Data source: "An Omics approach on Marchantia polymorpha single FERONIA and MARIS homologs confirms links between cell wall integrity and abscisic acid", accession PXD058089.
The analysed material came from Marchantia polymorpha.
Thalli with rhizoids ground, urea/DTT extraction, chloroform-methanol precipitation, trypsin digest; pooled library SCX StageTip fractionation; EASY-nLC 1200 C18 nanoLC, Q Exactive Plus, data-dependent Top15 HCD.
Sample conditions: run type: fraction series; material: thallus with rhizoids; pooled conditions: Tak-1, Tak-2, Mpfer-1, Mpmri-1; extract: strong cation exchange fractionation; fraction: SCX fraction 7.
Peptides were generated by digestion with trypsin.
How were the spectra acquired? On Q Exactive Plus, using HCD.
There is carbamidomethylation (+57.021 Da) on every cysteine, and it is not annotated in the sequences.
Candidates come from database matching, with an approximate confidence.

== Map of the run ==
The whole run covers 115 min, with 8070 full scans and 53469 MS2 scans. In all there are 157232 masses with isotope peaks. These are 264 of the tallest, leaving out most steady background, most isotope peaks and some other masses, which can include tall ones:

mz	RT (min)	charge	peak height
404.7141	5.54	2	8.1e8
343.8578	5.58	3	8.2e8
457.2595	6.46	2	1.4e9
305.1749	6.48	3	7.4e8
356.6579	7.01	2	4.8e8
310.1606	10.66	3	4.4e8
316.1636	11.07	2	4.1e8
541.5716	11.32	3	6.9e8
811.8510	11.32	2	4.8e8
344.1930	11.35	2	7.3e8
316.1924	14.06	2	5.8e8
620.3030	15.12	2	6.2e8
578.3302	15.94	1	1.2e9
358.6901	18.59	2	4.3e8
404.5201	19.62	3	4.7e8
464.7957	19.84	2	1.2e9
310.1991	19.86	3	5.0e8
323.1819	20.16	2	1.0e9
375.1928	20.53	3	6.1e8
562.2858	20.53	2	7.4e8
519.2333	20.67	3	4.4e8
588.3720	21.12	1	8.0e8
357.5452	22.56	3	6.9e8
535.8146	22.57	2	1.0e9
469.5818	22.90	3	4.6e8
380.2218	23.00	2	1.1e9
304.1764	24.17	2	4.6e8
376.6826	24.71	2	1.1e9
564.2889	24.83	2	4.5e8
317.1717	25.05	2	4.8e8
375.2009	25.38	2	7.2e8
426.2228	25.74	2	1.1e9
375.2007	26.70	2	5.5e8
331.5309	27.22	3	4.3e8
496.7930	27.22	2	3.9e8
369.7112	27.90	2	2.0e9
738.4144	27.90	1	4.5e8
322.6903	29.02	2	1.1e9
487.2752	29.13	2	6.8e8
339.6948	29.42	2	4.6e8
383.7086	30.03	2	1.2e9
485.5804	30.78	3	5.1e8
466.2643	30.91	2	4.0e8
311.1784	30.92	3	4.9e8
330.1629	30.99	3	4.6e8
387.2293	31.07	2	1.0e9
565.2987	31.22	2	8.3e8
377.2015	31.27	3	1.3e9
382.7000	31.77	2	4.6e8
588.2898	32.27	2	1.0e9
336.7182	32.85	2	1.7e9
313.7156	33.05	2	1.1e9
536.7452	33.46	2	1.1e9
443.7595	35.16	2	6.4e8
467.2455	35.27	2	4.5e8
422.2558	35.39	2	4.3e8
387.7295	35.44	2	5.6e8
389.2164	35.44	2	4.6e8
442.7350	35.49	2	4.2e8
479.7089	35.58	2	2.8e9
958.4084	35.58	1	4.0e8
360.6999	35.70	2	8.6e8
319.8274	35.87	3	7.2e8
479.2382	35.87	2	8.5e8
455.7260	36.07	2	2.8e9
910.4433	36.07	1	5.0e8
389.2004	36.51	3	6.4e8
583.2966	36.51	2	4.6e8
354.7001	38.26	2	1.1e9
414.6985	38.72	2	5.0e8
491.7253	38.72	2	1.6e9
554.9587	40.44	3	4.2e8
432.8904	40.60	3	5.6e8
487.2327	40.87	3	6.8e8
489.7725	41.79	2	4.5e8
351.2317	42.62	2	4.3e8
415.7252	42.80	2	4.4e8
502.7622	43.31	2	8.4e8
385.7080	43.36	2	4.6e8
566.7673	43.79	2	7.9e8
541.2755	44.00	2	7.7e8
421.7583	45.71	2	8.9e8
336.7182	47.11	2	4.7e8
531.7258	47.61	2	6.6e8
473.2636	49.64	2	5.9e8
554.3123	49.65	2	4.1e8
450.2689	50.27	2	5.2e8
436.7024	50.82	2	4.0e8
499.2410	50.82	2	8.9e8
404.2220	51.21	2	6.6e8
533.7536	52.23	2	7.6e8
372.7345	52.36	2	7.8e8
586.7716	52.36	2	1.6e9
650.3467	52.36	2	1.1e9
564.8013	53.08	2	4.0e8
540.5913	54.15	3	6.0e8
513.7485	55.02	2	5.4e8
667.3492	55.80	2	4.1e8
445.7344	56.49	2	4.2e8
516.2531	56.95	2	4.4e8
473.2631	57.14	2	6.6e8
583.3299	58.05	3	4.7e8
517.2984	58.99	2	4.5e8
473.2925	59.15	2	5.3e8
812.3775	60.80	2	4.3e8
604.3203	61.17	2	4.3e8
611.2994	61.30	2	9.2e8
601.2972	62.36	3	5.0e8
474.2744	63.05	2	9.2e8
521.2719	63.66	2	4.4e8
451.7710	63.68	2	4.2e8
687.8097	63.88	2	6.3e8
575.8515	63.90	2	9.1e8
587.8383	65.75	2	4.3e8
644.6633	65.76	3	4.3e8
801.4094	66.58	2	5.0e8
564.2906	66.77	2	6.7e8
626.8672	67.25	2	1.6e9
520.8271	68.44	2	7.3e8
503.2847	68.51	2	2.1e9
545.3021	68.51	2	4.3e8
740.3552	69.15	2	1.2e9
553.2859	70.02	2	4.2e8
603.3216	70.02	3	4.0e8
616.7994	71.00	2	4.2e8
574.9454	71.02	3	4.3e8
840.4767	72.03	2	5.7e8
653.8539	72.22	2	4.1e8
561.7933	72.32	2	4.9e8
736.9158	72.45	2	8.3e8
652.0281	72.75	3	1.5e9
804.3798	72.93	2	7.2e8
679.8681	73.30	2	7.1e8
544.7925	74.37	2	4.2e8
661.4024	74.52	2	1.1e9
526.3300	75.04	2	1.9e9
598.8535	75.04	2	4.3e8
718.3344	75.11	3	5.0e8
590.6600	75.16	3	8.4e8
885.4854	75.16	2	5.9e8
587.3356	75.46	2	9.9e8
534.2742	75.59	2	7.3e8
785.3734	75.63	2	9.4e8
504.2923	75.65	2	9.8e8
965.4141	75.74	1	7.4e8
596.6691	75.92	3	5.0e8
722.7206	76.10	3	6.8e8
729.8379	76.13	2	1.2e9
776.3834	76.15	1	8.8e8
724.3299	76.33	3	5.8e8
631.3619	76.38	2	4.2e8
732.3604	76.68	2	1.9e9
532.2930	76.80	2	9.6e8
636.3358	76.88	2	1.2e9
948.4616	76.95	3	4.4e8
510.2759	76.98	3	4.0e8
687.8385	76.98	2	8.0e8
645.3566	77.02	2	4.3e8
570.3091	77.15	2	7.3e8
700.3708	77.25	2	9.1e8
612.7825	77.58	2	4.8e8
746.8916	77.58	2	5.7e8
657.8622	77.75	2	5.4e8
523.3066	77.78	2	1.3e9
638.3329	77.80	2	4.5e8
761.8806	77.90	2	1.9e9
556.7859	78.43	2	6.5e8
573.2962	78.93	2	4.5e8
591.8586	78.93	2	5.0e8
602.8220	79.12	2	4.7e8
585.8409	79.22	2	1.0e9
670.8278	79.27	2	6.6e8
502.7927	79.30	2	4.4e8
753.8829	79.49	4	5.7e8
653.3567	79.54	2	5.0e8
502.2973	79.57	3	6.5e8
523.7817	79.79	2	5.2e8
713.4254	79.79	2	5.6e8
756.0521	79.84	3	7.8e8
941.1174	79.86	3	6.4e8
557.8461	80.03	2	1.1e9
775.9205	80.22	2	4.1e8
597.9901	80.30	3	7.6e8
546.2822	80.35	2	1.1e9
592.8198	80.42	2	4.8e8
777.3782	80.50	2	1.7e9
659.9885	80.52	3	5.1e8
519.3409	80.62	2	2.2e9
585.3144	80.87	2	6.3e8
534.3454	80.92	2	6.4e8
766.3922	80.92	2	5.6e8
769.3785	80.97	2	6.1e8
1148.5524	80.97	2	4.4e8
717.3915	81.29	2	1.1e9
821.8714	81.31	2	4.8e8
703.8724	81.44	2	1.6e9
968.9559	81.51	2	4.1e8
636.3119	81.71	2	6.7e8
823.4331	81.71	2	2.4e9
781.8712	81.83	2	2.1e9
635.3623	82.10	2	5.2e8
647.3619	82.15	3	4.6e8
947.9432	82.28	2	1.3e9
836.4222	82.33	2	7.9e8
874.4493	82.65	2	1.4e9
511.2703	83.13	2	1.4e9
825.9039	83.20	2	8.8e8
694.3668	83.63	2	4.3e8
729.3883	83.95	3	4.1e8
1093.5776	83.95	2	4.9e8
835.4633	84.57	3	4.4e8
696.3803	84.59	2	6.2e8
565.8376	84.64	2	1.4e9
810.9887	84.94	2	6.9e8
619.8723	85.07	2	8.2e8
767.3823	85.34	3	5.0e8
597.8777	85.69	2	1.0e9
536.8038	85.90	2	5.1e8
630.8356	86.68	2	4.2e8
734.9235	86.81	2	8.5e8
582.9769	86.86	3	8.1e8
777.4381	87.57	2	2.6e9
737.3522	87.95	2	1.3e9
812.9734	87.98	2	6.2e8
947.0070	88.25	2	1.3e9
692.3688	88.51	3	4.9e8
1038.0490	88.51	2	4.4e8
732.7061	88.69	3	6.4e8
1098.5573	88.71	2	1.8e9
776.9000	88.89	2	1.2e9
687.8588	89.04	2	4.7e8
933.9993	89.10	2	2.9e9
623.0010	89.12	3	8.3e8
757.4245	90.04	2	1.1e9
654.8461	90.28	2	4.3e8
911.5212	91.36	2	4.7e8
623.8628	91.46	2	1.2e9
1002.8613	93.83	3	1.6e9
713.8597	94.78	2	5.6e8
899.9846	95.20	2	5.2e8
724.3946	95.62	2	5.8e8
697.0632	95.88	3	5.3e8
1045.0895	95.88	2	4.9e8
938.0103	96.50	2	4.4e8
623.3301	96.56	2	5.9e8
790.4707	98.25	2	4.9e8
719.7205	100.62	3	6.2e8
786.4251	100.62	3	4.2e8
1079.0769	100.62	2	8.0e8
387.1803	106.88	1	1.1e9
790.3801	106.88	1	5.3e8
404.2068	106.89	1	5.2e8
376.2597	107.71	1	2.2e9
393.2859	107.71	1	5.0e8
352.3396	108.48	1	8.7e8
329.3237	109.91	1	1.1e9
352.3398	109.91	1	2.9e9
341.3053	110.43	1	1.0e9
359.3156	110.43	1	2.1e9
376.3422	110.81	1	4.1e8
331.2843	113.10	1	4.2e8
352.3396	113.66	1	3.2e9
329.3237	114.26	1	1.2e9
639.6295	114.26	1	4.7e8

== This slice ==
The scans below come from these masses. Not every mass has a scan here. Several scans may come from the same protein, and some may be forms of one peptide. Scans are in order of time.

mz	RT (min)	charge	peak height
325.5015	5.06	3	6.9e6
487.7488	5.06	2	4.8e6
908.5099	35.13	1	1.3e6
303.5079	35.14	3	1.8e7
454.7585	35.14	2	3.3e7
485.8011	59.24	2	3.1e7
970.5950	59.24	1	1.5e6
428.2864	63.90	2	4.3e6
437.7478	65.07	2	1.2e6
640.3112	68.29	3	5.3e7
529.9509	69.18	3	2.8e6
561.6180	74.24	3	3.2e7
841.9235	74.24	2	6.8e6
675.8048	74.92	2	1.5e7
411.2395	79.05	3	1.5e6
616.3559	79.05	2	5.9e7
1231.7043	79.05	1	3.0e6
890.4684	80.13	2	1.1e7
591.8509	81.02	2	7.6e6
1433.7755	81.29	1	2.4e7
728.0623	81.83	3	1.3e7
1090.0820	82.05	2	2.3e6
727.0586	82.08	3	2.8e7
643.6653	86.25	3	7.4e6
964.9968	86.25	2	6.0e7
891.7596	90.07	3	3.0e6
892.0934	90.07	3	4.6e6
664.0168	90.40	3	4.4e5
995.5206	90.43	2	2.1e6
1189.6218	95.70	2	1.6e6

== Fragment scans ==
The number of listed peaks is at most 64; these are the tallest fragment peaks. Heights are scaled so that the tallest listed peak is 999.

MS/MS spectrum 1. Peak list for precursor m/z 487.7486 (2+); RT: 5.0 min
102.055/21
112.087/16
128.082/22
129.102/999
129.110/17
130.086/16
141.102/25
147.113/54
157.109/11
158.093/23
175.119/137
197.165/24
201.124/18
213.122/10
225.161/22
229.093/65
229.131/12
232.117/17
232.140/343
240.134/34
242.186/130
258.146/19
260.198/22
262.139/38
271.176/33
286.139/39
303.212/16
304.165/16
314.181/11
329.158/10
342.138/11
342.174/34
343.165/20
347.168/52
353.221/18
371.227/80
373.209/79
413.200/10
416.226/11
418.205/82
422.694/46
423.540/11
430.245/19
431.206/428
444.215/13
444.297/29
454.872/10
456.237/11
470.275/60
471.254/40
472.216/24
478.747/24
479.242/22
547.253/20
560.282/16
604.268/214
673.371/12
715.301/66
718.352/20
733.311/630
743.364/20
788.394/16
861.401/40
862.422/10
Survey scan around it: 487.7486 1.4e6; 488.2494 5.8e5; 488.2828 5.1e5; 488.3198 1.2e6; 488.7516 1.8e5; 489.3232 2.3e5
Annotated peaks: immonium E at 102.055; immonium R-NH3 at 112.087; y1-H2O at 157.109; y1-NH3 at 158.093; y1 at 175.119; b2-NH3 at 225.161; y2 at 232.140; KE-H2O internal at 240.134; b2 at 242.186; KE internal at 258.146; y3-H2O at 329.158; y3 at 347.168; b3-H2O at 353.221; b3 at 371.227; y4 at 418.205; y8-NH3²⁺ at 422.694; y8²⁺ at 431.206; precursor-H2O²⁺ at 478.747; y6 at 604.268; y7-H2O at 715.301; y7 at 733.311; b7 at 743.364; y8 at 861.401
Rank 1: IKEGEAN(deam)GR
Estimated confidence: very high
Source protein: methylenetetrahydrofolate reductase (NADH) (AXG93_544s1010, A0A176VGK9)

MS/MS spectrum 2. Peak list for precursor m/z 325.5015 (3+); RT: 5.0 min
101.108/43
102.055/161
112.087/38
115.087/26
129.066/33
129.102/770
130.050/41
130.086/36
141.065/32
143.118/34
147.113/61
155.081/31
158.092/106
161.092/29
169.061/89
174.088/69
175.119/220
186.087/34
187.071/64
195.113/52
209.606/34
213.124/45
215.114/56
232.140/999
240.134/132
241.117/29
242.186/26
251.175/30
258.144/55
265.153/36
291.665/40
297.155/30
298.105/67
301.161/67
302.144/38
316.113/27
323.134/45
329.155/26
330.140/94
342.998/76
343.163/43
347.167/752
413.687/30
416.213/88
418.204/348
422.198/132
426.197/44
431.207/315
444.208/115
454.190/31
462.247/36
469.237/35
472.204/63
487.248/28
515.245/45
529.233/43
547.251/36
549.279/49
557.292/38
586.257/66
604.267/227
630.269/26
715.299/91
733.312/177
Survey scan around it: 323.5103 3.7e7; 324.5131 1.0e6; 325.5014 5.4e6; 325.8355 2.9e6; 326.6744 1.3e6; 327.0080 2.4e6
Same neutral mass as scan 1, at another charge and at about the same time. Shared peaks include that scan's b2, y1, y2, y3, y4, y6, y7 and y8²⁺.
Annotated peaks: immonium K at 101.108; immonium E at 102.055; immonium R-NH3 at 112.087; y1-NH3 at 158.092; EG-H2O internal at 169.061; y3²⁺ at 174.088; y1 at 175.119; EG internal at 187.071; y4²⁺ at 209.606; y2-NH3 at 215.114; y2 at 232.140; KE-H2O internal at 240.134; b2 at 242.186; KE internal at 258.144; EGE-H2O internal at 298.105; EGE internal at 316.113; y3-H2O at 329.155; y3-NH3 at 330.140; y3 at 347.167; y4 at 418.204; y8-H2O²⁺ at 422.198; y8²⁺ at 431.207; KEGE internal at 444.208; y5-H2O at 529.233; y5 at 547.251; b5 at 557.292; y6-H2O at 586.257; y6 at 604.267; y7-H2O at 715.299; y7 at 733.312
Rank 1: IKEGEAN(deam)GR
Estimated confidence: very high
Source protein: methylenetetrahydrofolate reductase (NADH) (AXG93_544s1010, A0A176VGK9)

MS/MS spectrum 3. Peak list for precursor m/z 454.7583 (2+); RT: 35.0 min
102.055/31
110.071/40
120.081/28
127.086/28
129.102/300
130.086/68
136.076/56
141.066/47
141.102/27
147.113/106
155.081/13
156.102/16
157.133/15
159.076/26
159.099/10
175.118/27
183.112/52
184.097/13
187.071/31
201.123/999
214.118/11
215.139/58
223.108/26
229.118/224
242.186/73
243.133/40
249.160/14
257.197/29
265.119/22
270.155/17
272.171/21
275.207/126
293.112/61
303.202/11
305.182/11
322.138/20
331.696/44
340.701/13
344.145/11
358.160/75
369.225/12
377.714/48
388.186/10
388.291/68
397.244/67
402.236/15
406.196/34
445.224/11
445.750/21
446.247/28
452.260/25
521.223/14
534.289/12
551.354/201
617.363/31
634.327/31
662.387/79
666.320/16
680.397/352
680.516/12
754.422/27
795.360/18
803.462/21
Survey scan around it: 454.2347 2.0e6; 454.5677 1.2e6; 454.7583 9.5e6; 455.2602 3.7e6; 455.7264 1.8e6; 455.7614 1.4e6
Annotated peaks: immonium E at 102.055; y1-H2O at 129.102; y1-NH3 at 130.086; immonium Y at 136.076; y1 at 147.113; a2 at 201.123; LE-CO internal at 215.139; b2 at 229.118; LK internal at 242.186; LE internal at 243.133; y2-H2O at 257.197; EY-CO internal at 265.119; y2 at 275.207; EY internal at 293.112; y5-H2O²⁺ at 331.696; y5²⁺ at 340.701; b3 at 358.160; LEY-H2O internal at 388.186; y3 at 388.291; y6²⁺ at 397.244; LEY internal at 406.196; precursor-H2O²⁺ at 445.750; precursor-NH3²⁺ at 446.247; b4 at 521.223; EYLK internal at 534.289; y4 at 551.354; y5-H2O at 662.387; y5 at 680.397
Rank 1: DLEYLKK
Estimated confidence: very high
Source protein: methylenetetrahydrofolate reductase (NADH) (AXG93_544s1010, A0A176VGK9)

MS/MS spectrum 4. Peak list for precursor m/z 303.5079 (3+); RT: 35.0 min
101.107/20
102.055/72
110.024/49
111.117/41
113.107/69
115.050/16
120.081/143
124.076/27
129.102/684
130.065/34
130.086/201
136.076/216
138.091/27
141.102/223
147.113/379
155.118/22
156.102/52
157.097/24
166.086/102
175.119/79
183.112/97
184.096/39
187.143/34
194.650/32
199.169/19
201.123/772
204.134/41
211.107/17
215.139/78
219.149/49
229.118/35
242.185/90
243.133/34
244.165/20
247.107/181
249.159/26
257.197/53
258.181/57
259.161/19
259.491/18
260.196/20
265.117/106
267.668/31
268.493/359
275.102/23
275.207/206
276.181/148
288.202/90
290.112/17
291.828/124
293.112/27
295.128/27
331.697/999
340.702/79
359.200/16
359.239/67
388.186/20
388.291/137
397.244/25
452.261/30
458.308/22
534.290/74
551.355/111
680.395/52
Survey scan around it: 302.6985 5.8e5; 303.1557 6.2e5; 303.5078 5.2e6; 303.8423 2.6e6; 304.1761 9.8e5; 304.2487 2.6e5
Same neutral mass as scan 3, in a different charge state and at about the same time. Shared peaks include scan 3's b2, y1, y2, y3, y4, y5, y5²⁺ and y6²⁺.
Annotated peaks: immonium K at 101.107; immonium E at 102.055; y1-H2O at 129.102; y1-NH3 at 130.086; immonium Y at 136.076; y1 at 147.113; y3²⁺ at 194.650; a2 at 201.123; b2-H2O at 211.107; LE-CO internal at 215.139; b2 at 229.118; LK internal at 242.185; LE internal at 243.133; y2-H2O at 257.197; y2-NH3 at 258.181; EY-CO internal at 265.117; y4-NH3²⁺ at 267.668; EY-H2O internal at 275.102; y2 at 275.207; y4²⁺ at 276.181; EY internal at 293.112; y5-H2O²⁺ at 331.697; y5²⁺ at 340.702; y3 at 388.291; y6²⁺ at 397.244; EYLK internal at 534.290; y4 at 551.355; y5 at 680.395
Rank 1: DLEYLKK
Estimated confidence: very high
Source protein: methylenetetrahydrofolate reductase (NADH) (AXG93_544s1010, A0A176VGK9)

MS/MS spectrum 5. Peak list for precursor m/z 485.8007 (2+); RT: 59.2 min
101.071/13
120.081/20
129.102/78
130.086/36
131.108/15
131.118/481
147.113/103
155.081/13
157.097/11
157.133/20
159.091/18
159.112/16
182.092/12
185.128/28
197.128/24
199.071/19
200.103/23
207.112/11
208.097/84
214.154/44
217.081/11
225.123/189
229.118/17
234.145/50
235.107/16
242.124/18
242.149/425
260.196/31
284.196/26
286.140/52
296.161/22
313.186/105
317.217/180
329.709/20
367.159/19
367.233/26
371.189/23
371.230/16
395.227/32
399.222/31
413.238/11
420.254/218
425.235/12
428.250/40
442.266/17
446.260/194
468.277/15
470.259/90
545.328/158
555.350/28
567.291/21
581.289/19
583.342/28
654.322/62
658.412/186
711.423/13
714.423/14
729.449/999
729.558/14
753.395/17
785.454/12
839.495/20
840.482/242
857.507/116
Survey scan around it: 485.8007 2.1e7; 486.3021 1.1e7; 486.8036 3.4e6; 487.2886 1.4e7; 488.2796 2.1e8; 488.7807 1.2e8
Annotated peaks: immonium Q at 101.071; y1-H2O at 129.102; y1-NH3 at 130.086; y1 at 147.113; AL-CO internal at 157.133; AL internal at 185.128; QA internal at 200.103; a2 at 214.154; b2-NH3 at 225.123; VE internal at 229.118; b2 at 242.149; y2 at 260.196; ALV internal at 284.196; VEG internal at 286.140; b3-NH3 at 296.161; b3 at 313.186; y3 at 317.217; y6²⁺ at 329.709; LVEG internal at 399.222; ALVE internal at 413.238; y8-H2O²⁺ at 420.254; y4-H2O at 428.250; y4 at 446.260; y5 at 545.328; y6 at 658.412; y7 at 729.449; y8-H2O at 839.495; y8-NH3 at 840.482; y8 at 857.507
Rank 1: LQALVEGIK
Estimated confidence: very high
Source protein: methylenetetrahydrofolate reductase (NADH) (AXG93_544s1010, A0A176VGK9)

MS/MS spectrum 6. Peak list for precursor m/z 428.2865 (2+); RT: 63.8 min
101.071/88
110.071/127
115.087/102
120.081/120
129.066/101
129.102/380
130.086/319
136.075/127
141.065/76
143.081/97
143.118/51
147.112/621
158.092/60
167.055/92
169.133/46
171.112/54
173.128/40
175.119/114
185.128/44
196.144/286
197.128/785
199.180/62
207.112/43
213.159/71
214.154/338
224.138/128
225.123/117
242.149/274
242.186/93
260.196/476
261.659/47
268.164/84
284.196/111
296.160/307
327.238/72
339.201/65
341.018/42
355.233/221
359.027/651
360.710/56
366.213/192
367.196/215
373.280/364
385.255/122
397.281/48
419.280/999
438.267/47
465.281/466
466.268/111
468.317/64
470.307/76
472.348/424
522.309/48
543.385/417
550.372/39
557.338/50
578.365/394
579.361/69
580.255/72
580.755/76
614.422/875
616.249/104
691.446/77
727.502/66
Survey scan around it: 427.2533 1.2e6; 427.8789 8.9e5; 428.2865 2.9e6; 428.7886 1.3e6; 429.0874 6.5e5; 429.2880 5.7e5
Annotated peaks: a1 at 101.071; AA-CO internal at 115.087; y1-H2O at 129.102; y1-NH3 at 130.086; AA internal at 143.081; AV-CO internal at 143.118; y1 at 147.112; AV internal at 171.112; LA internal at 185.128; VL internal at 213.159; a2 at 214.154; b2-H2O at 224.138; b2-NH3 at 225.123; b2 at 242.149; y2-H2O at 242.186; y2 at 260.196; AVL internal at 284.196; b3-NH3 at 296.160; LAAV internal at 355.233; b4-H2O at 366.213; b4-NH3 at 367.196; y3 at 373.280; AVLL internal at 397.281; precursor-H2O²⁺ at 419.280; b5-H2O at 465.281; b5-NH3 at 466.268; y4 at 472.348; y5 at 543.385; b6-H2O at 578.365; y6 at 614.422; b7-H2O at 691.446; y7 at 727.502
Rank 1: QLAAVLLK
Estimated confidence: very high
Source protein: Importin N-terminal domain-containing protein (MARPO_0176s0015, A0A2R6W2F2)

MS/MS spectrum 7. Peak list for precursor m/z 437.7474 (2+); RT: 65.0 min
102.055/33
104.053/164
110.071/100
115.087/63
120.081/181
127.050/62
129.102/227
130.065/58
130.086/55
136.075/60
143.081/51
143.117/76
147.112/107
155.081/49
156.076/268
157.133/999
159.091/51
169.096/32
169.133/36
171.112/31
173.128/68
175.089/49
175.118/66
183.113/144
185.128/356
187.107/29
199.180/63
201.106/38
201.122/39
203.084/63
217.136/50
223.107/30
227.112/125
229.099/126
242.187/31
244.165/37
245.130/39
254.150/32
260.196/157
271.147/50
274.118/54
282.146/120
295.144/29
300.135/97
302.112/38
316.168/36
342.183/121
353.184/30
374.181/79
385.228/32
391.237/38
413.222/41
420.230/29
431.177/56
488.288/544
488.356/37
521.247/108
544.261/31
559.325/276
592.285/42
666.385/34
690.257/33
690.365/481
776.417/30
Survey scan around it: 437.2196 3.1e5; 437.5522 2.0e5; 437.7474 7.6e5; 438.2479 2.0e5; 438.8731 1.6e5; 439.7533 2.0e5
Annotated peaks: immonium M at 104.053; y1-H2O at 129.102; y1-NH3 at 130.086; y1 at 147.112; a2 at 157.133; AP internal at 169.096; MA-CO internal at 175.089; b2 at 185.128; PM-CO internal at 201.106; MA internal at 203.084; LM-CO internal at 217.136; PM internal at 229.099; y2-H2O at 242.187; LM internal at 245.130; y2 at 260.196; MAP internal at 300.135; b3 at 316.168; PML internal at 342.183; y3 at 391.237; LMAP internal at 413.222; MAPM internal at 431.177; y4 at 488.288; y5 at 559.325; y6 at 690.365
Rank 1: ALMAPMLK
Estimated confidence: very high
Source protein: Importin N-terminal domain-containing protein (MARPO_0176s0015, A0A2R6W2F2)

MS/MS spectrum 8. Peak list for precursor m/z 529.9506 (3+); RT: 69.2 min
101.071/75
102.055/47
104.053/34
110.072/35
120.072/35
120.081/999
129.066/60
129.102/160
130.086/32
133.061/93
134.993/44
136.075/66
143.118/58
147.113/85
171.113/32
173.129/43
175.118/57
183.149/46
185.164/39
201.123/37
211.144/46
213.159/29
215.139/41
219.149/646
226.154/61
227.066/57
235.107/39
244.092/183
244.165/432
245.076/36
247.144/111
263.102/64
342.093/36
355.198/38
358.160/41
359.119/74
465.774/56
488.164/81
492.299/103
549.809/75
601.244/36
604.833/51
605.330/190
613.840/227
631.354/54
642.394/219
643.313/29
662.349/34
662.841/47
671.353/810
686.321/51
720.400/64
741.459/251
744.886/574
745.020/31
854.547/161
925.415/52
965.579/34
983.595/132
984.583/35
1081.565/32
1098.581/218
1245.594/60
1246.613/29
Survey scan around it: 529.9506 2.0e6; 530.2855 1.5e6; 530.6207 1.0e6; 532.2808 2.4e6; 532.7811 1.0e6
Annotated peaks: immonium Q at 101.071; immonium E at 102.055; immonium F at 120.081; y1-H2O at 129.102; y1-NH3 at 130.086; y1 at 147.113; LV-CO internal at 185.164; LV internal at 213.159; a2 at 219.149; y2-H2O at 226.154; DE-H2O internal at 227.066; FD-CO internal at 235.107; DQ internal at 244.092; y2 at 244.165; DE internal at 245.076; b2 at 247.144; FD internal at 263.102; y3-H2O at 355.198; DEL internal at 358.160; DQD internal at 359.119; DQDE internal at 488.164; y8²⁺ at 492.299; y9²⁺ at 549.809; y10-H2O²⁺ at 604.833; y10-NH3²⁺ at 605.330; y10²⁺ at 613.840; y5 at 642.394; y11-H2O²⁺ at 662.349; y11-NH3²⁺ at 662.841; y11²⁺ at 671.353; y6 at 741.459; y12²⁺ at 744.886; y7 at 854.547; y8-H2O at 965.579; y8 at 983.595
Rank 1: VFDQDELVLREPK
Estimated confidence: very high
Source protein: SET domain-containing protein (AXG93_1487s1290, A0A176WPW3)

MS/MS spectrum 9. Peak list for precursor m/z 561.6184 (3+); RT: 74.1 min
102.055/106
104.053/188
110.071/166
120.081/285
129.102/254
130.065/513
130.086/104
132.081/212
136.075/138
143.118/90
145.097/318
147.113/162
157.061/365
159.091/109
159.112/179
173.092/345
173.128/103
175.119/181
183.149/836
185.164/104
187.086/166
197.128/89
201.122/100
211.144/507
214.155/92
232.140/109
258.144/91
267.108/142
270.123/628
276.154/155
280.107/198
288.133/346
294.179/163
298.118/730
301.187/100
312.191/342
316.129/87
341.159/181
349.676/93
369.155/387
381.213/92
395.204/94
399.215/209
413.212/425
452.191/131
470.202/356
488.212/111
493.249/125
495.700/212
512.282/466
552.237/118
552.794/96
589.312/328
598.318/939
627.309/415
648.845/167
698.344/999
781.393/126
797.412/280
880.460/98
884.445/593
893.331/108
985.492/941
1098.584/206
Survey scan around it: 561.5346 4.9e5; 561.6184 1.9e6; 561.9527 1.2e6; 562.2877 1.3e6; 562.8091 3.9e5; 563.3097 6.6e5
Annotated peaks: a1 at 102.055; immonium H at 110.071; y1-H2O at 129.102; y1-NH3 at 130.086; AT-CO internal at 145.097; y1 at 147.113; immonium W at 159.091; AT internal at 173.092; PL-CO internal at 183.149; PL internal at 211.144; y2-H2O at 258.144; HE internal at 267.108; y2 at 276.154; a2 at 288.133; TPL-H2O internal at 294.179; b2-H2O at 298.118; TPL internal at 312.191; b2 at 316.129; y6-NH3²⁺ at 341.159; y6²⁺ at 349.676; b3-H2O at 369.155; y3-H2O at 395.204; y7²⁺ at 399.215; y3 at 413.212; b4-H2O at 470.202; b4 at 488.212; y9²⁺ at 493.249; y4 at 512.282; y11-H2O²⁺ at 589.312; y11²⁺ at 598.318; y5 at 627.309; y12²⁺ at 648.845; b6 at 698.344; b7-H2O at 781.393; y7 at 797.412; y8 at 884.445; b9 at 985.492; y10 at 1098.584
Rank 1: EWATPLTSVADVHEK
Estimated confidence: very high
Source protein: methylenetetrahydrofolate reductase (NADH) (AXG93_544s1010, A0A176VGK9)

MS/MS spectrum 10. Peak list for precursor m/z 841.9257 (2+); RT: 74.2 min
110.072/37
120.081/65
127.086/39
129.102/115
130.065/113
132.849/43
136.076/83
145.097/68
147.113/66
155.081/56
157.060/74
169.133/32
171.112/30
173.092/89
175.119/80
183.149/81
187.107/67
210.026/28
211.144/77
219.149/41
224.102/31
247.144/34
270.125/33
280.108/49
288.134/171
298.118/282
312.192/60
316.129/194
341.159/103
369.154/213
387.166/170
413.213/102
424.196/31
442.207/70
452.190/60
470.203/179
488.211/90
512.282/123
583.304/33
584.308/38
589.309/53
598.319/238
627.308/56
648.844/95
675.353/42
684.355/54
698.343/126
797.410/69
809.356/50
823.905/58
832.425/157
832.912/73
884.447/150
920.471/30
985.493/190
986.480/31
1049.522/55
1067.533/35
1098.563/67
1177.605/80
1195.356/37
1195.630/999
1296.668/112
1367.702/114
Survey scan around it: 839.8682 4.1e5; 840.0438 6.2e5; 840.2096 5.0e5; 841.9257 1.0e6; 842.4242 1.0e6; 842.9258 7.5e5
Same neutral mass as scan 9, in a different charge state and at about the same time. The peaks in common include scan 9's y3, y4, y5, y7, y8, y10, y11²⁺ and y12²⁺.
Annotated peaks: immonium H at 110.072; y1-H2O at 129.102; AT-CO internal at 145.097; y1 at 147.113; AT-H2O internal at 155.081; VA internal at 171.112; AT internal at 173.092; PL-CO internal at 183.149; SV internal at 187.107; PL internal at 211.144; a2 at 288.134; b2-H2O at 298.118; TPL internal at 312.192; b2 at 316.129; b3-H2O at 369.154; b3 at 387.166; y3 at 413.213; b4-H2O at 470.203; b4 at 488.211; y4 at 512.282; y11-H2O²⁺ at 589.309; y11²⁺ at 598.319; y5 at 627.308; y12²⁺ at 648.844; y13-H2O²⁺ at 675.353; y13²⁺ at 684.355; b6 at 698.343; y7 at 797.410; precursor-H2O²⁺ at 832.912; y8 at 884.447; b9 at 985.493; y10 at 1098.563; y11-H2O at 1177.605; y11 at 1195.630; y12 at 1296.668; y13 at 1367.702
Rank 1: EWATPLTSVADVHEK
Estimated confidence: very high
Source protein: methylenetetrahydrofolate reductase (NADH) (AXG93_544s1010, A0A176VGK9)

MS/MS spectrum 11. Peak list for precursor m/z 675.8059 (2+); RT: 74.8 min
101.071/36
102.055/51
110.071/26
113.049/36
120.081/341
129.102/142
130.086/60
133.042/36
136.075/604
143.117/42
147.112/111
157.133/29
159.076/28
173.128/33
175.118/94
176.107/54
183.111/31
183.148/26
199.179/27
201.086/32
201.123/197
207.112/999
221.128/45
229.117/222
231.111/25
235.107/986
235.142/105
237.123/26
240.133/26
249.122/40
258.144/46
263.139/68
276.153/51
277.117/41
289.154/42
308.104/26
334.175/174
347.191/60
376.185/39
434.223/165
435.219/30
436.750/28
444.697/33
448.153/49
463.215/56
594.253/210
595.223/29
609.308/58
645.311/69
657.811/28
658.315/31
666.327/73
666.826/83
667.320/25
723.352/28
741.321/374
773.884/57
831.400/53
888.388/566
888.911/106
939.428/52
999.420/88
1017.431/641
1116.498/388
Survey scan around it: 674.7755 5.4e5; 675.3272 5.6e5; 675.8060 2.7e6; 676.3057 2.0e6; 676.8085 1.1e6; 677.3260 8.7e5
Annotated peaks: immonium E at 102.055; immonium F at 120.081; y1-H2O at 129.102; y1-NH3 at 130.086; immonium C(cam) at 133.042; immonium Y at 136.075; y1 at 147.112; SA internal at 159.076; AE internal at 201.086; VE-CO internal at 201.123; a2 at 207.112; VE internal at 229.117; b2 at 235.107; YV-CO internal at 235.142; EF-CO internal at 249.122; y2-H2O at 258.144; YV internal at 263.139; y2 at 276.153; EF internal at 277.117; FC internal at 308.104; b3 at 334.175; y3 at 347.191; VEF internal at 376.185; y4 at 434.223; a4 at 435.219; y7²⁺ at 444.697; b4 at 463.215; y5 at 594.253; y6 at 741.321; y7 at 888.388; y8-H2O at 999.420; y8 at 1017.431; y9 at 1116.498
Rank 1: AYVEFFCSAEK
Estimated confidence: very high
Source protein: methylenetetrahydrofolate reductase (NADH) (AXG93_544s1010, A0A176VGK9)

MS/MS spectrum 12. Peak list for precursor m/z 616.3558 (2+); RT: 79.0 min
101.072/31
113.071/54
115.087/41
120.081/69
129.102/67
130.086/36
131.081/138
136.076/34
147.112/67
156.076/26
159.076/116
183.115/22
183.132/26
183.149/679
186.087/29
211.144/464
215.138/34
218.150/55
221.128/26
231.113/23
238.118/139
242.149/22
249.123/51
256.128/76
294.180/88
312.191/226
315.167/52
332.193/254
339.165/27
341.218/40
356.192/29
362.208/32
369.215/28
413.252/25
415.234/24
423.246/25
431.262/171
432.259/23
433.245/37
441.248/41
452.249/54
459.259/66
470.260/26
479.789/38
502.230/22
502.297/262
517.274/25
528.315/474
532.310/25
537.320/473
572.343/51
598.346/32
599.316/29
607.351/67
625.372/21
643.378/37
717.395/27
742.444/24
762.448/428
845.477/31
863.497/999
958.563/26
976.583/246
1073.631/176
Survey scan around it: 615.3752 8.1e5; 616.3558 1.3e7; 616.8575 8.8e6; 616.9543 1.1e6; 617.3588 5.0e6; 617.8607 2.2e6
Annotated peaks: immonium F at 120.081; y1-H2O at 129.102; y1-NH3 at 130.086; a2 at 131.081; y1 at 147.112; b2 at 159.076; PL-CO internal at 183.149; NA internal at 186.087; PL internal at 211.144; LT internal at 215.138; y2 at 218.150; TF-CO internal at 221.128; TF-H2O internal at 231.113; b3-H2O at 238.118; TF internal at 249.123; b3 at 256.128; TPL-H2O internal at 294.180; TPL internal at 312.191; y3-NH3 at 315.167; y3 at 332.193; a4 at 341.218; AVNA internal at 356.192; LTF internal at 362.208; b4 at 369.215; y4-H2O at 413.252; y8-H2O²⁺ at 423.246; y4 at 431.262; TFIA internal at 433.245; b5-H2O at 452.249; PLTF internal at 459.259; b5 at 470.260; y9-H2O²⁺ at 479.789; y5 at 502.297; y10-H2O²⁺ at 528.315; y10²⁺ at 537.320; PLTFI internal at 572.343; b6-H2O at 599.316; precursor-H2O²⁺ at 607.351; PLTFIA internal at 643.378; y7 at 762.448; y8-H2O at 845.477; y8 at 863.497; y9-H2O at 958.563; y9 at 976.583; y10 at 1073.631
Rank 1: GTPLTFIAVNAK
Estimated confidence: very high
Source protein: methylenetetrahydrofolate reductase (NADH) (AXG93_544s1010, A0A176VGK9)

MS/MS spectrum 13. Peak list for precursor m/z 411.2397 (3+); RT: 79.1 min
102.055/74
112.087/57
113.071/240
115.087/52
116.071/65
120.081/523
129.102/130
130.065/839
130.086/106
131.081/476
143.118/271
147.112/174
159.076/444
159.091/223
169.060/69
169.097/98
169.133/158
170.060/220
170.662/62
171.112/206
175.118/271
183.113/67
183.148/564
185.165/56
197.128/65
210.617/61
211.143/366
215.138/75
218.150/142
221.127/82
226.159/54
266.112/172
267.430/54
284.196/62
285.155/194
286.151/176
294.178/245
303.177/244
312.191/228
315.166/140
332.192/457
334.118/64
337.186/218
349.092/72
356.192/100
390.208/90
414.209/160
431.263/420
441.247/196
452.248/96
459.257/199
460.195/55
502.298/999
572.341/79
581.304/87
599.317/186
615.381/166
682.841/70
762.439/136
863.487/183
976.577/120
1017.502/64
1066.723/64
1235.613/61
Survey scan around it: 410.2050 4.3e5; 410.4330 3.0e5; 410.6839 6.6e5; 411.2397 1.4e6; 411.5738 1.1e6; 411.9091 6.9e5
Same neutral mass as scan 12, in a different charge state and at about the same time. Shared peaks include that scan's y1, y2, y3, y4, y5, y7, y8 and y9.
Annotated peaks: immonium F at 120.081; y1-H2O at 129.102; y1-NH3 at 130.086; a2 at 131.081; y1 at 147.112; b2 at 159.076; y2 at 218.150; IAV internal at 284.196; AVN internal at 285.155; TPL-H2O internal at 294.178; TPL internal at 312.191; y3-NH3 at 315.166; y3 at 332.192; AVNA internal at 356.192; y4 at 431.263; b5-H2O at 452.248; PLTF internal at 459.257; y5 at 502.298; PLTFI internal at 572.341; b6-H2O at 599.317; y6 at 615.381; y7 at 762.439; y8 at 863.487; y9 at 976.577
Rank 1: GTPLTFIAVNAK
Estimated confidence: very high
Source protein: methylenetetrahydrofolate reductase (NADH) (AXG93_544s1010, A0A176VGK9)

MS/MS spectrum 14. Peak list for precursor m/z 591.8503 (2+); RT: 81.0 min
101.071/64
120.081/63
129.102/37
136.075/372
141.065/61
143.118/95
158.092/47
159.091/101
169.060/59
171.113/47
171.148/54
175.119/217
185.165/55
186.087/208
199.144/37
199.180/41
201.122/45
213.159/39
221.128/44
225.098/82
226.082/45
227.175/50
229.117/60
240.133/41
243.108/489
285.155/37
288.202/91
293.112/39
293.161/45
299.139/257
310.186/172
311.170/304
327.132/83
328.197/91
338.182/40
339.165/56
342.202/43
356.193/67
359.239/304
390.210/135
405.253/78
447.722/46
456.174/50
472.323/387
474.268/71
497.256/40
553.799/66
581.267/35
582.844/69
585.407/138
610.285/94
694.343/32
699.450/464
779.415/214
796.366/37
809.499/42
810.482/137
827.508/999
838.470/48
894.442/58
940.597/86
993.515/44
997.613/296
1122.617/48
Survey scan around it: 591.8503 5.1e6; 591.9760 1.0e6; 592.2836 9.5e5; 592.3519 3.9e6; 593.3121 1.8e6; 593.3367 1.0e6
Annotated peaks: immonium Q at 101.071; GI-CO internal at 143.118; a2 at 158.092; b2-NH3 at 169.060; GI internal at 171.113; y1 at 175.119; b2 at 186.087; IL-CO internal at 199.180; b3-H2O at 225.098; b3-NH3 at 226.082; IL internal at 227.175; b3 at 243.108; NGI internal at 285.155; y2 at 288.202; a4 at 328.197; b4-H2O at 338.182; b4-NH3 at 339.165; b4 at 356.193; y3 at 359.239; y4 at 472.323; b6-NH3 at 581.267; precursor-H2O²⁺ at 582.844; y5 at 585.407; y6 at 699.450; y7-NH3 at 810.482; y7 at 827.508; y8 at 940.597; y9 at 997.613
Rank 1: ANGIQNILALR
Estimated confidence: very high
Source protein: methylenetetrahydrofolate reductase (NADH) (AXG93_544s1010, A0A176VGK9)

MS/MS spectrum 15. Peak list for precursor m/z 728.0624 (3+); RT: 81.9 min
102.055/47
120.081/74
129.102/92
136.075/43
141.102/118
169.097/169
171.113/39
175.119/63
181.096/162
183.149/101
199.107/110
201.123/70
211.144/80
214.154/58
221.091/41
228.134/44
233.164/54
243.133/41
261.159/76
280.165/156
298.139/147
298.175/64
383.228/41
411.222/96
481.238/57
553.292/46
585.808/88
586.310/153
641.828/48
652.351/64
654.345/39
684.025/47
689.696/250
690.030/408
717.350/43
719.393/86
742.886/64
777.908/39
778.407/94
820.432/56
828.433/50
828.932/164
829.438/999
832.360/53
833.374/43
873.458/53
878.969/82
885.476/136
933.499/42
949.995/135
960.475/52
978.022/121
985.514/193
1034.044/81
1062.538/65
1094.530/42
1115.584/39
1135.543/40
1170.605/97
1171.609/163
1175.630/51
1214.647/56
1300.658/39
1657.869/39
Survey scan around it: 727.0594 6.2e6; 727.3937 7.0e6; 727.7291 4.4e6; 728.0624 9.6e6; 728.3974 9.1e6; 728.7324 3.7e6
Annotated peaks: immonium E at 102.055; y1 at 175.119; a2 at 183.149; b2 at 211.144; a4 at 383.228; b4 at 411.222; y10²⁺ at 585.808; y10²⁺ iso1 at 586.310; y6 at 717.350; y14²⁺ at 777.908; y14²⁺ iso1 at 778.407; y15²⁺ at 828.433; y15²⁺ iso1 at 828.932; y15²⁺ iso2 at 829.438; y8 at 960.475; y10 at 1170.605; y10 iso1 at 1171.609
Rank 1: IPAELTAALEPIKDNEEAVR as its M+3 isotope
Estimated confidence: moderate
Not ruled out: IPAELTAALEPIKDN(deam)EEAVR as its M+2 isotope (very low)
Deamidation and a 13C precursor both add about 1 Da.
Source protein: methylenetetrahydrofolate reductase (NADH) (AXG93_544s1010, A0A176VGK9)

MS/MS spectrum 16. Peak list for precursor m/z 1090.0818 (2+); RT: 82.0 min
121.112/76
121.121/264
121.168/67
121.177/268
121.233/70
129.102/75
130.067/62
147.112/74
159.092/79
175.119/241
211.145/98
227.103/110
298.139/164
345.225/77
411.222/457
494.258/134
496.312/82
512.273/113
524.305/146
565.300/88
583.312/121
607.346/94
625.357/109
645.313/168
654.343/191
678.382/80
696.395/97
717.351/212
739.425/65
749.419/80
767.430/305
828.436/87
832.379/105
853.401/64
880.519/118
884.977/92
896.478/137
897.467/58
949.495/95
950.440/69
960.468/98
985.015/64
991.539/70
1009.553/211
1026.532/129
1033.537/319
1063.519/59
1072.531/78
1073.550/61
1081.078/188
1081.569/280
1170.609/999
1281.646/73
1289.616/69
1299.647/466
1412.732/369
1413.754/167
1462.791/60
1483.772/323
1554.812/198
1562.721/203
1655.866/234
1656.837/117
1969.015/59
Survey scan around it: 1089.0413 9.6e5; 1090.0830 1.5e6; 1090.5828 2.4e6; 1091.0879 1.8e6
Annotated peaks: y1 at 175.119; b2 at 211.145; EP internal at 227.103; PAE internal at 298.139; y3 at 345.225; b4 at 411.222; a5 at 496.312; PAELT internal at 512.273; b5 at 524.305; b6-H2O at 607.346; b6 at 625.357; b7-H2O at 678.382; b7 at 696.395; y6 at 717.351; b8-H2O at 749.419; b8 at 767.430; y15²⁺ at 828.436; y7 at 832.379; b9 at 880.519; y16²⁺ at 884.977; y17²⁺ at 949.495; y8 at 960.468; y18²⁺ at 985.015; b10-H2O at 991.539; b10 at 1009.553; y19²⁺ at 1033.537; y9 at 1073.550; precursor-H2O²⁺ at 1081.078; precursor-NH3²⁺ at 1081.569; y10 at 1170.609; y11-H2O at 1281.646; y11 at 1299.647; y12 at 1412.732; b14 at 1462.791; y13 at 1483.772; y14 at 1554.812; y15 at 1655.866; y18 at 1969.015
Rank 1: IPAELTAALEPIKDNEEAVR
Estimated confidence: very high
Source protein: methylenetetrahydrofolate reductase (NADH) (AXG93_544s1010, A0A176VGK9)

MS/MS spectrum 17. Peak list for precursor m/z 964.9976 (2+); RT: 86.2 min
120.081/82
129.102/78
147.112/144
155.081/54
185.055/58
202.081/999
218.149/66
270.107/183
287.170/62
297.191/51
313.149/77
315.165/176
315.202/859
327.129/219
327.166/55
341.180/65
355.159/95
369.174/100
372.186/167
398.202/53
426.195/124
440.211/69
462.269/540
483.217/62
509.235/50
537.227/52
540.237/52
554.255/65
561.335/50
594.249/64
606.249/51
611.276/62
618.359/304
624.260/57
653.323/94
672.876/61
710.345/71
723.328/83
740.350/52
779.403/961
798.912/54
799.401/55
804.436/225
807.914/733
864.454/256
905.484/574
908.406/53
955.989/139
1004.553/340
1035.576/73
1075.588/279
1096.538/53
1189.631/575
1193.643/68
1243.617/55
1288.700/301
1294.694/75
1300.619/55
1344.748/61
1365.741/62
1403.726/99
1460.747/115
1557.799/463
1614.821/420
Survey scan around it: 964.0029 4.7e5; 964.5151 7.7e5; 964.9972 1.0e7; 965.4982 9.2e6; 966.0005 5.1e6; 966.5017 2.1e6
Annotated peaks: immonium F at 120.081; y1-H2O at 129.102; y1 at 147.112; GP internal at 155.081; b2-NH3 at 185.055; b2 at 202.081; y2 at 218.149; PGD internal at 270.107; a3 at 287.170; y3-H2O at 297.191; b3 at 315.165; y3 at 315.202; GPGD internal at 327.129; b4-NH3 at 355.159; PGDV internal at 369.174; b4 at 372.186; y4 at 462.269; PGDVN internal at 483.217; b6-NH3 at 509.235; PGDVNA internal at 554.255; y5 at 561.335; y6 at 618.359; b7-NH3 at 624.260; b8-NH3 at 723.328; b8 at 740.350; y15²⁺ at 779.403; y16-H2O²⁺ at 798.912; y16-NH3²⁺ at 799.401; y7 at 804.436; y16²⁺ at 807.914; y17²⁺ at 864.454; y8 at 905.484; b10-NH3 at 908.406; precursor-H2O²⁺ at 955.989; y9 at 1004.553; y10 at 1075.588; y11 at 1189.631; y12 at 1288.700; y13 at 1403.726; y14 at 1460.747; y15 at 1557.799
Rank 1: SNIGPGDVNAVTWGVFPAK
Estimated confidence: very high
Source protein: methylenetetrahydrofolate reductase (NADH) (AXG93_544s1010, A0A176VGK9)

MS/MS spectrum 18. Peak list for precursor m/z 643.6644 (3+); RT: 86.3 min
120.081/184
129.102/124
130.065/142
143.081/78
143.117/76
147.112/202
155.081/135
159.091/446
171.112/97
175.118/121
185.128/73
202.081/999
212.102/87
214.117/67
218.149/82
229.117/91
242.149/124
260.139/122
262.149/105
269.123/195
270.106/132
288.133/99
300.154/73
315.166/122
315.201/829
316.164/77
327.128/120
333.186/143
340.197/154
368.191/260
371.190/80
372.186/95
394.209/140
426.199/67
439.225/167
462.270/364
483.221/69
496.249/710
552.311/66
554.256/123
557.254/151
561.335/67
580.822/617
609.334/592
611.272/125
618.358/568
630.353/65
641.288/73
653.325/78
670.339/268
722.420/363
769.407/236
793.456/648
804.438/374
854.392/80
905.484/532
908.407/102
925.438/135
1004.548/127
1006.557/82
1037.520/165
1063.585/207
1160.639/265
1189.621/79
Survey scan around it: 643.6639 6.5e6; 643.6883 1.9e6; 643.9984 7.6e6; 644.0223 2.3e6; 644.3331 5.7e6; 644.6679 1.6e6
The same neutral mass as scan 17, at another charge and at about the same time. Recurring here: scan 17's y3, y4, y5, y6, y7, y8, y9 and y11.
Annotated peaks: immonium F at 120.081; y1-H2O at 129.102; IG-CO internal at 143.117; y1 at 147.112; GP internal at 155.081; immonium W at 159.091; IG internal at 171.112; b2 at 202.081; GPG internal at 212.102; VN internal at 214.117; y2 at 218.149; TW-CO internal at 260.139; PGD internal at 270.106; TW internal at 288.133; b3 at 315.166; y3 at 315.201; FPA internal at 316.164; GPGD internal at 327.128; b4 at 372.186; y7-NH3²⁺ at 394.209; y4 at 462.270; PGDVN internal at 483.221; PGDVNA internal at 554.256; y5 at 561.335; y6 at 618.358; b7 at 641.288; y7 at 804.438; b9 at 854.392; y8 at 905.484; b10-NH3 at 908.407; b10 at 925.438; y9 at 1004.548; y11 at 1189.621
Rank 1: SNIGPGDVNAVTWGVFPAK
Estimated confidence: very high
Source protein: methylenetetrahydrofolate reductase (NADH) (AXG93_544s1010, A0A176VGK9)

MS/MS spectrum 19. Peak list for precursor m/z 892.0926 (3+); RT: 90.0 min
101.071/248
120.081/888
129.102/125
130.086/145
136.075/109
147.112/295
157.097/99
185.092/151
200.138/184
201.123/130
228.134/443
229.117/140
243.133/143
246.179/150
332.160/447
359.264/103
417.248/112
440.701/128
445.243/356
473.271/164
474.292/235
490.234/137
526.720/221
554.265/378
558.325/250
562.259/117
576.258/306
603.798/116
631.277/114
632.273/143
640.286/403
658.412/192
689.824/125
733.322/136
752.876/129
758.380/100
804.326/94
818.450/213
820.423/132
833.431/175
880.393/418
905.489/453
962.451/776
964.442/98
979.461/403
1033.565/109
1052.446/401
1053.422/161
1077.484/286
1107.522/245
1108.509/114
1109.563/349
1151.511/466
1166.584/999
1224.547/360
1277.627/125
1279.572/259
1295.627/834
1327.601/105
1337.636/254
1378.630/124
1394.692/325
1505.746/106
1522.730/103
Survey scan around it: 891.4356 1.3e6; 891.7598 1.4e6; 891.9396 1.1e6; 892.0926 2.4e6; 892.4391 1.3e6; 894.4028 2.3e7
Annotated peaks: immonium Q at 101.071; immonium F at 120.081; y1-H2O at 129.102; y1-NH3 at 130.086; y1 at 147.112; VQ-CO internal at 200.138; VE-CO internal at 201.123; VQ internal at 228.134; VE internal at 229.117; y2 at 246.179; y3 at 359.264; y4 at 474.292; b10²⁺ at 526.720; b11²⁺ at 576.258; b12-H2O²⁺ at 631.277; PPHGQD internal at 632.273; b12²⁺ at 640.286; y6 at 658.412; b13²⁺ at 689.824; y14-H2O²⁺ at 752.876; b8 at 804.326; y7 at 818.450; b10 at 1052.446; y10 at 1109.563; b11 at 1151.511; y11 at 1166.584; y12-H2O at 1277.627; b12 at 1279.572; y12 at 1295.627; b13 at 1378.630; y13 at 1394.692
Rank 1: GDPPHGQDTFVQVEGGFSCALDLVK as its M+1 isotope
Estimated confidence: very high
Source protein: methylenetetrahydrofolate reductase (NADH) (AXG93_544s1010, A0A176VGK9)

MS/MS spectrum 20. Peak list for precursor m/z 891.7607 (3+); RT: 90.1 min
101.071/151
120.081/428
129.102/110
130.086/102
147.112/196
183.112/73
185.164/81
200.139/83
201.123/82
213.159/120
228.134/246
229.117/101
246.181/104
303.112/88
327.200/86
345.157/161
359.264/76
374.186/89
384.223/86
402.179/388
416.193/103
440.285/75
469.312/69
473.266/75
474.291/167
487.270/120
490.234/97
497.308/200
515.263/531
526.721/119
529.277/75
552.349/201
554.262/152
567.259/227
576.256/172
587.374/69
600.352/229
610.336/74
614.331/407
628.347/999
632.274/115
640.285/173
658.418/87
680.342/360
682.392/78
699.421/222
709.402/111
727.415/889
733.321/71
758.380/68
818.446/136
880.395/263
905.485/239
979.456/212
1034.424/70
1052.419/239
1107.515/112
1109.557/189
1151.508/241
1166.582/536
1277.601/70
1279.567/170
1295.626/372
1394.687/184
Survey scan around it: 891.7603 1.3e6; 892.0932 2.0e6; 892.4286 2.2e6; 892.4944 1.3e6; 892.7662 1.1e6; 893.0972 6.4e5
Annotated peaks: immonium Q at 101.071; immonium F at 120.081; y1-H2O at 129.102; y1-NH3 at 130.086; y1 at 147.112; y2 at 246.181; VQV internal at 327.200; b7²⁺ at 345.157; y3 at 359.264; y4 at 474.291; b10²⁺ at 526.721; b11-H2O²⁺ at 567.259; b11²⁺ at 576.256; y5 at 587.374; PPHGQD internal at 632.274; b12²⁺ at 640.285; y6 at 658.418; y7 at 818.446; y8 at 905.485; b10-H2O at 1034.424; y10 at 1109.557; b11 at 1151.508; y11 at 1166.582; y12-H2O at 1277.601; b12 at 1279.567; y12 at 1295.626; y13 at 1394.687
Rank 1: GDPPHGQDTFVQVEGGFSCALDLVK
Estimated confidence: very high
Source protein: methylenetetrahydrofolate reductase (NADH) (AXG93_544s1010, A0A176VGK9)

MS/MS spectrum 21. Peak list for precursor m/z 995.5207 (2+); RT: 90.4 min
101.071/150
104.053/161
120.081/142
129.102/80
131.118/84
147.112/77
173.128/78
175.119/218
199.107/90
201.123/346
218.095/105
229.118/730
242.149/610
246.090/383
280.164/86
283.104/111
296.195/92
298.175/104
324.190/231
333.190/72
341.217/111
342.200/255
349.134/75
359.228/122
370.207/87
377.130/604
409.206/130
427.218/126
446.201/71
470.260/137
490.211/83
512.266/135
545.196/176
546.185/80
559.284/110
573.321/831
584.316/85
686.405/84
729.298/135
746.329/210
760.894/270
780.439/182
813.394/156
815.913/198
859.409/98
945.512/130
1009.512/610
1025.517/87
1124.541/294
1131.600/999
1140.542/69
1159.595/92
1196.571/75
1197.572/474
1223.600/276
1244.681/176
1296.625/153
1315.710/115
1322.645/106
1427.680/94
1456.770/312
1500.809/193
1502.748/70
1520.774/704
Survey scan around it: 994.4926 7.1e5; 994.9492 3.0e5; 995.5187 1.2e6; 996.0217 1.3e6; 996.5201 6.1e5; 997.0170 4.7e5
Annotated peaks: immonium Q at 101.071; immonium M at 104.053; immonium F at 120.081; y1-H2O at 129.102; y1 at 147.112; a2 at 201.123; b2 at 229.118; PTV-H2O internal at 280.164; PTV internal at 298.175; b3-H2O at 324.190; y2 at 333.190; VIQ internal at 341.217; b3 at 342.200; b4 at 470.260; PTVVD internal at 512.266; y13²⁺ at 760.894; y6 at 813.394; y14-H2O²⁺ at 815.913; y8-CH4SO at 945.512; y8 at 1009.512; y9 at 1124.541; y10 at 1223.600; y13-CH4SO at 1456.770; y13-H2O at 1502.748; y13 at 1520.774
Rank 1: EVIQPTVVDPVSFM(ox)VWK
Estimated confidence: very high
Source protein: methylenetetrahydrofolate reductase (NADH) (AXG93_544s1010, A0A176VGK9)

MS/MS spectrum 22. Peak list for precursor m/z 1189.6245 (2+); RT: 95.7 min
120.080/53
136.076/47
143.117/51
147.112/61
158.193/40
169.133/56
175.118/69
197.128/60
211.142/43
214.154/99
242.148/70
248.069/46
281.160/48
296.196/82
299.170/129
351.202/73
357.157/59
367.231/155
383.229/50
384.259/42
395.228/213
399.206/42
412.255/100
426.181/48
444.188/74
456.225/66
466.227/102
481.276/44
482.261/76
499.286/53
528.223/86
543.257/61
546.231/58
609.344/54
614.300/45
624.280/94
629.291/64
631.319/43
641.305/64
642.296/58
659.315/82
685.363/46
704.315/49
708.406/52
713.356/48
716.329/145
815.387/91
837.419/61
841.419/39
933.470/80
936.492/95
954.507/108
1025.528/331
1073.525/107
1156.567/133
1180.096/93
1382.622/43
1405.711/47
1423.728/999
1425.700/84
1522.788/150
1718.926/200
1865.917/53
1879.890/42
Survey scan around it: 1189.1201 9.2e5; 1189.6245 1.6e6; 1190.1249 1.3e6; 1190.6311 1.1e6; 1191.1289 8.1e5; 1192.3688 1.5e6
Annotated peaks: immonium F at 120.080; immonium Y at 136.076; y1 at 147.112; PV-CO internal at 169.133; PV internal at 197.128; PI internal at 211.142; a2 at 214.154; b2 at 242.148; SC internal at 248.069; b3-H2O at 281.160; PVV internal at 296.196; b3 at 299.170; y3 at 351.202; CPV internal at 357.157; VPGI internal at 367.231; a4 at 384.259; b4-NH3 at 395.228; PGIM internal at 399.206; b4 at 412.255; SCPV internal at 444.188; CPVV internal at 456.225; y4 at 466.227; b5-H2O at 481.276; b5-NH3 at 482.261; b5 at 499.286; PGIMPI internal at 609.344; y5 at 629.291; a6 at 631.319; b6-H2O at 641.305; b6-NH3 at 642.296; b6 at 659.315; y6 at 716.329; y7 at 815.387; b8-H2O at 837.419; b9-H2O at 936.492; b9 at 954.507; y9 at 1025.528; y10 at 1156.567; precursor-H2O²⁺ at 1180.096; y13-H2O at 1405.711; y13 at 1423.728; y14 at 1522.788; y16 at 1718.926
Rank 1: QIGISCPVVPGIMPIVSYN(deam)GFK as its M+1 isotope
Estimated confidence: high
Source protein: methylenetetrahydrofolate reductase (NADH) (AXG93_544s1010, A0A176VGK9)

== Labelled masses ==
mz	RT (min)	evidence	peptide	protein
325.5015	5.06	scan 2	IKEGEAN(deam)GR	methylenetetrahydrofolate reductase (NADH) (A0A176VGK9)
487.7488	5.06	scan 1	IKEGEAN(deam)GR	methylenetetrahydrofolate reductase (NADH) (A0A176VGK9)
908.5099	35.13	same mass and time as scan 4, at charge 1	DLEYLKK	methylenetetrahydrofolate reductase (NADH) (A0A176VGK9)
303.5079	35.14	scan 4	DLEYLKK	methylenetetrahydrofolate reductase (NADH) (A0A176VGK9)
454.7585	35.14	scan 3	DLEYLKK	methylenetetrahydrofolate reductase (NADH) (A0A176VGK9)
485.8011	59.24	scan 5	LQALVEGIK	methylenetetrahydrofolate reductase (NADH) (A0A176VGK9)
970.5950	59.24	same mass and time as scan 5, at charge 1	LQALVEGIK	methylenetetrahydrofolate reductase (NADH) (A0A176VGK9)
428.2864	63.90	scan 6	QLAAVLLK	Importin N-terminal domain-containing protein (A0A2R6W2F2)
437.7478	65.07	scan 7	ALMAPMLK	Importin N-terminal domain-containing protein (A0A2R6W2F2)
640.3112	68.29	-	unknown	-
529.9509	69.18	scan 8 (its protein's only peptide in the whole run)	VFDQDELVLREPK	SET domain-containing protein (A0A176WPW3) (rests on one peptide)
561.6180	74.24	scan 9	EWATPLTSVADVHEK	methylenetetrahydrofolate reductase (NADH) (A0A176VGK9)
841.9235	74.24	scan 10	EWATPLTSVADVHEK	methylenetetrahydrofolate reductase (NADH) (A0A176VGK9)
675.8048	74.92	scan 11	AYVEFFCSAEK	methylenetetrahydrofolate reductase (NADH) (A0A176VGK9)
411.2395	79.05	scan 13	GTPLTFIAVNAK	methylenetetrahydrofolate reductase (NADH) (A0A176VGK9)
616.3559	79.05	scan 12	GTPLTFIAVNAK	methylenetetrahydrofolate reductase (NADH) (A0A176VGK9)
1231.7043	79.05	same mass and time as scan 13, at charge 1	GTPLTFIAVNAK	methylenetetrahydrofolate reductase (NADH) (A0A176VGK9)
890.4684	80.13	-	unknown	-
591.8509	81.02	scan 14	ANGIQNILALR	methylenetetrahydrofolate reductase (NADH) (A0A176VGK9)
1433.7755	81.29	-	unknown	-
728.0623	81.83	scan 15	IPAELTAALEPIKDNEEAVR as its M+3 isotope (uncertain)	methylenetetrahydrofolate reductase (NADH) (A0A176VGK9)
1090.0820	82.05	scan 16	IPAELTAALEPIKDNEEAVR	methylenetetrahydrofolate reductase (NADH) (A0A176VGK9)
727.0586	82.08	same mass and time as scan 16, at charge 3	IPAELTAALEPIKDNEEAVR	methylenetetrahydrofolate reductase (NADH) (A0A176VGK9)
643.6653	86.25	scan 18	SNIGPGDVNAVTWGVFPAK	methylenetetrahydrofolate reductase (NADH) (A0A176VGK9)
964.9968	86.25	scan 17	SNIGPGDVNAVTWGVFPAK	methylenetetrahydrofolate reductase (NADH) (A0A176VGK9)
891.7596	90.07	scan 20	GDPPHGQDTFVQVEGGFSCALDLVK	methylenetetrahydrofolate reductase (NADH) (A0A176VGK9)
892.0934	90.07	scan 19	GDPPHGQDTFVQVEGGFSCALDLVK as its M+1 isotope	methylenetetrahydrofolate reductase (NADH) (A0A176VGK9)
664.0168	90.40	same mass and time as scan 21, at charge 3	EVIQPTVVDPVSFM(ox)VWK	methylenetetrahydrofolate reductase (NADH) (A0A176VGK9)
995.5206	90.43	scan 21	EVIQPTVVDPVSFM(ox)VWK	methylenetetrahydrofolate reductase (NADH) (A0A176VGK9)
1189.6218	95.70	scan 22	QIGISCPVVPGIMPIVSYN(deam)GFK as its M+1 isotope	methylenetetrahydrofolate reductase (NADH) (A0A176VGK9)

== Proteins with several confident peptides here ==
- Scans 1, 2, 3, 4, 5, 9, 10, 11, 12, 13, 14, 15, 16, 17, 18, 19, 20, 21 and 22: 12 peptides of methylenetetrahydrofolate reductase (NADH) (AXG93_544s1010, A0A176VGK9). These scans cover residues 7-15, 101-136, 175-181, 210-231, 241-260, 383-397, 468-499 and 504-539 of its 592 residues.
- Scans 6 and 7: 2 peptides of Importin N-terminal domain-containing protein (MARPO_0176s0015, A0A2R6W2F2). These scans cover residues 65-72 and 226-233 of its 1026 residues.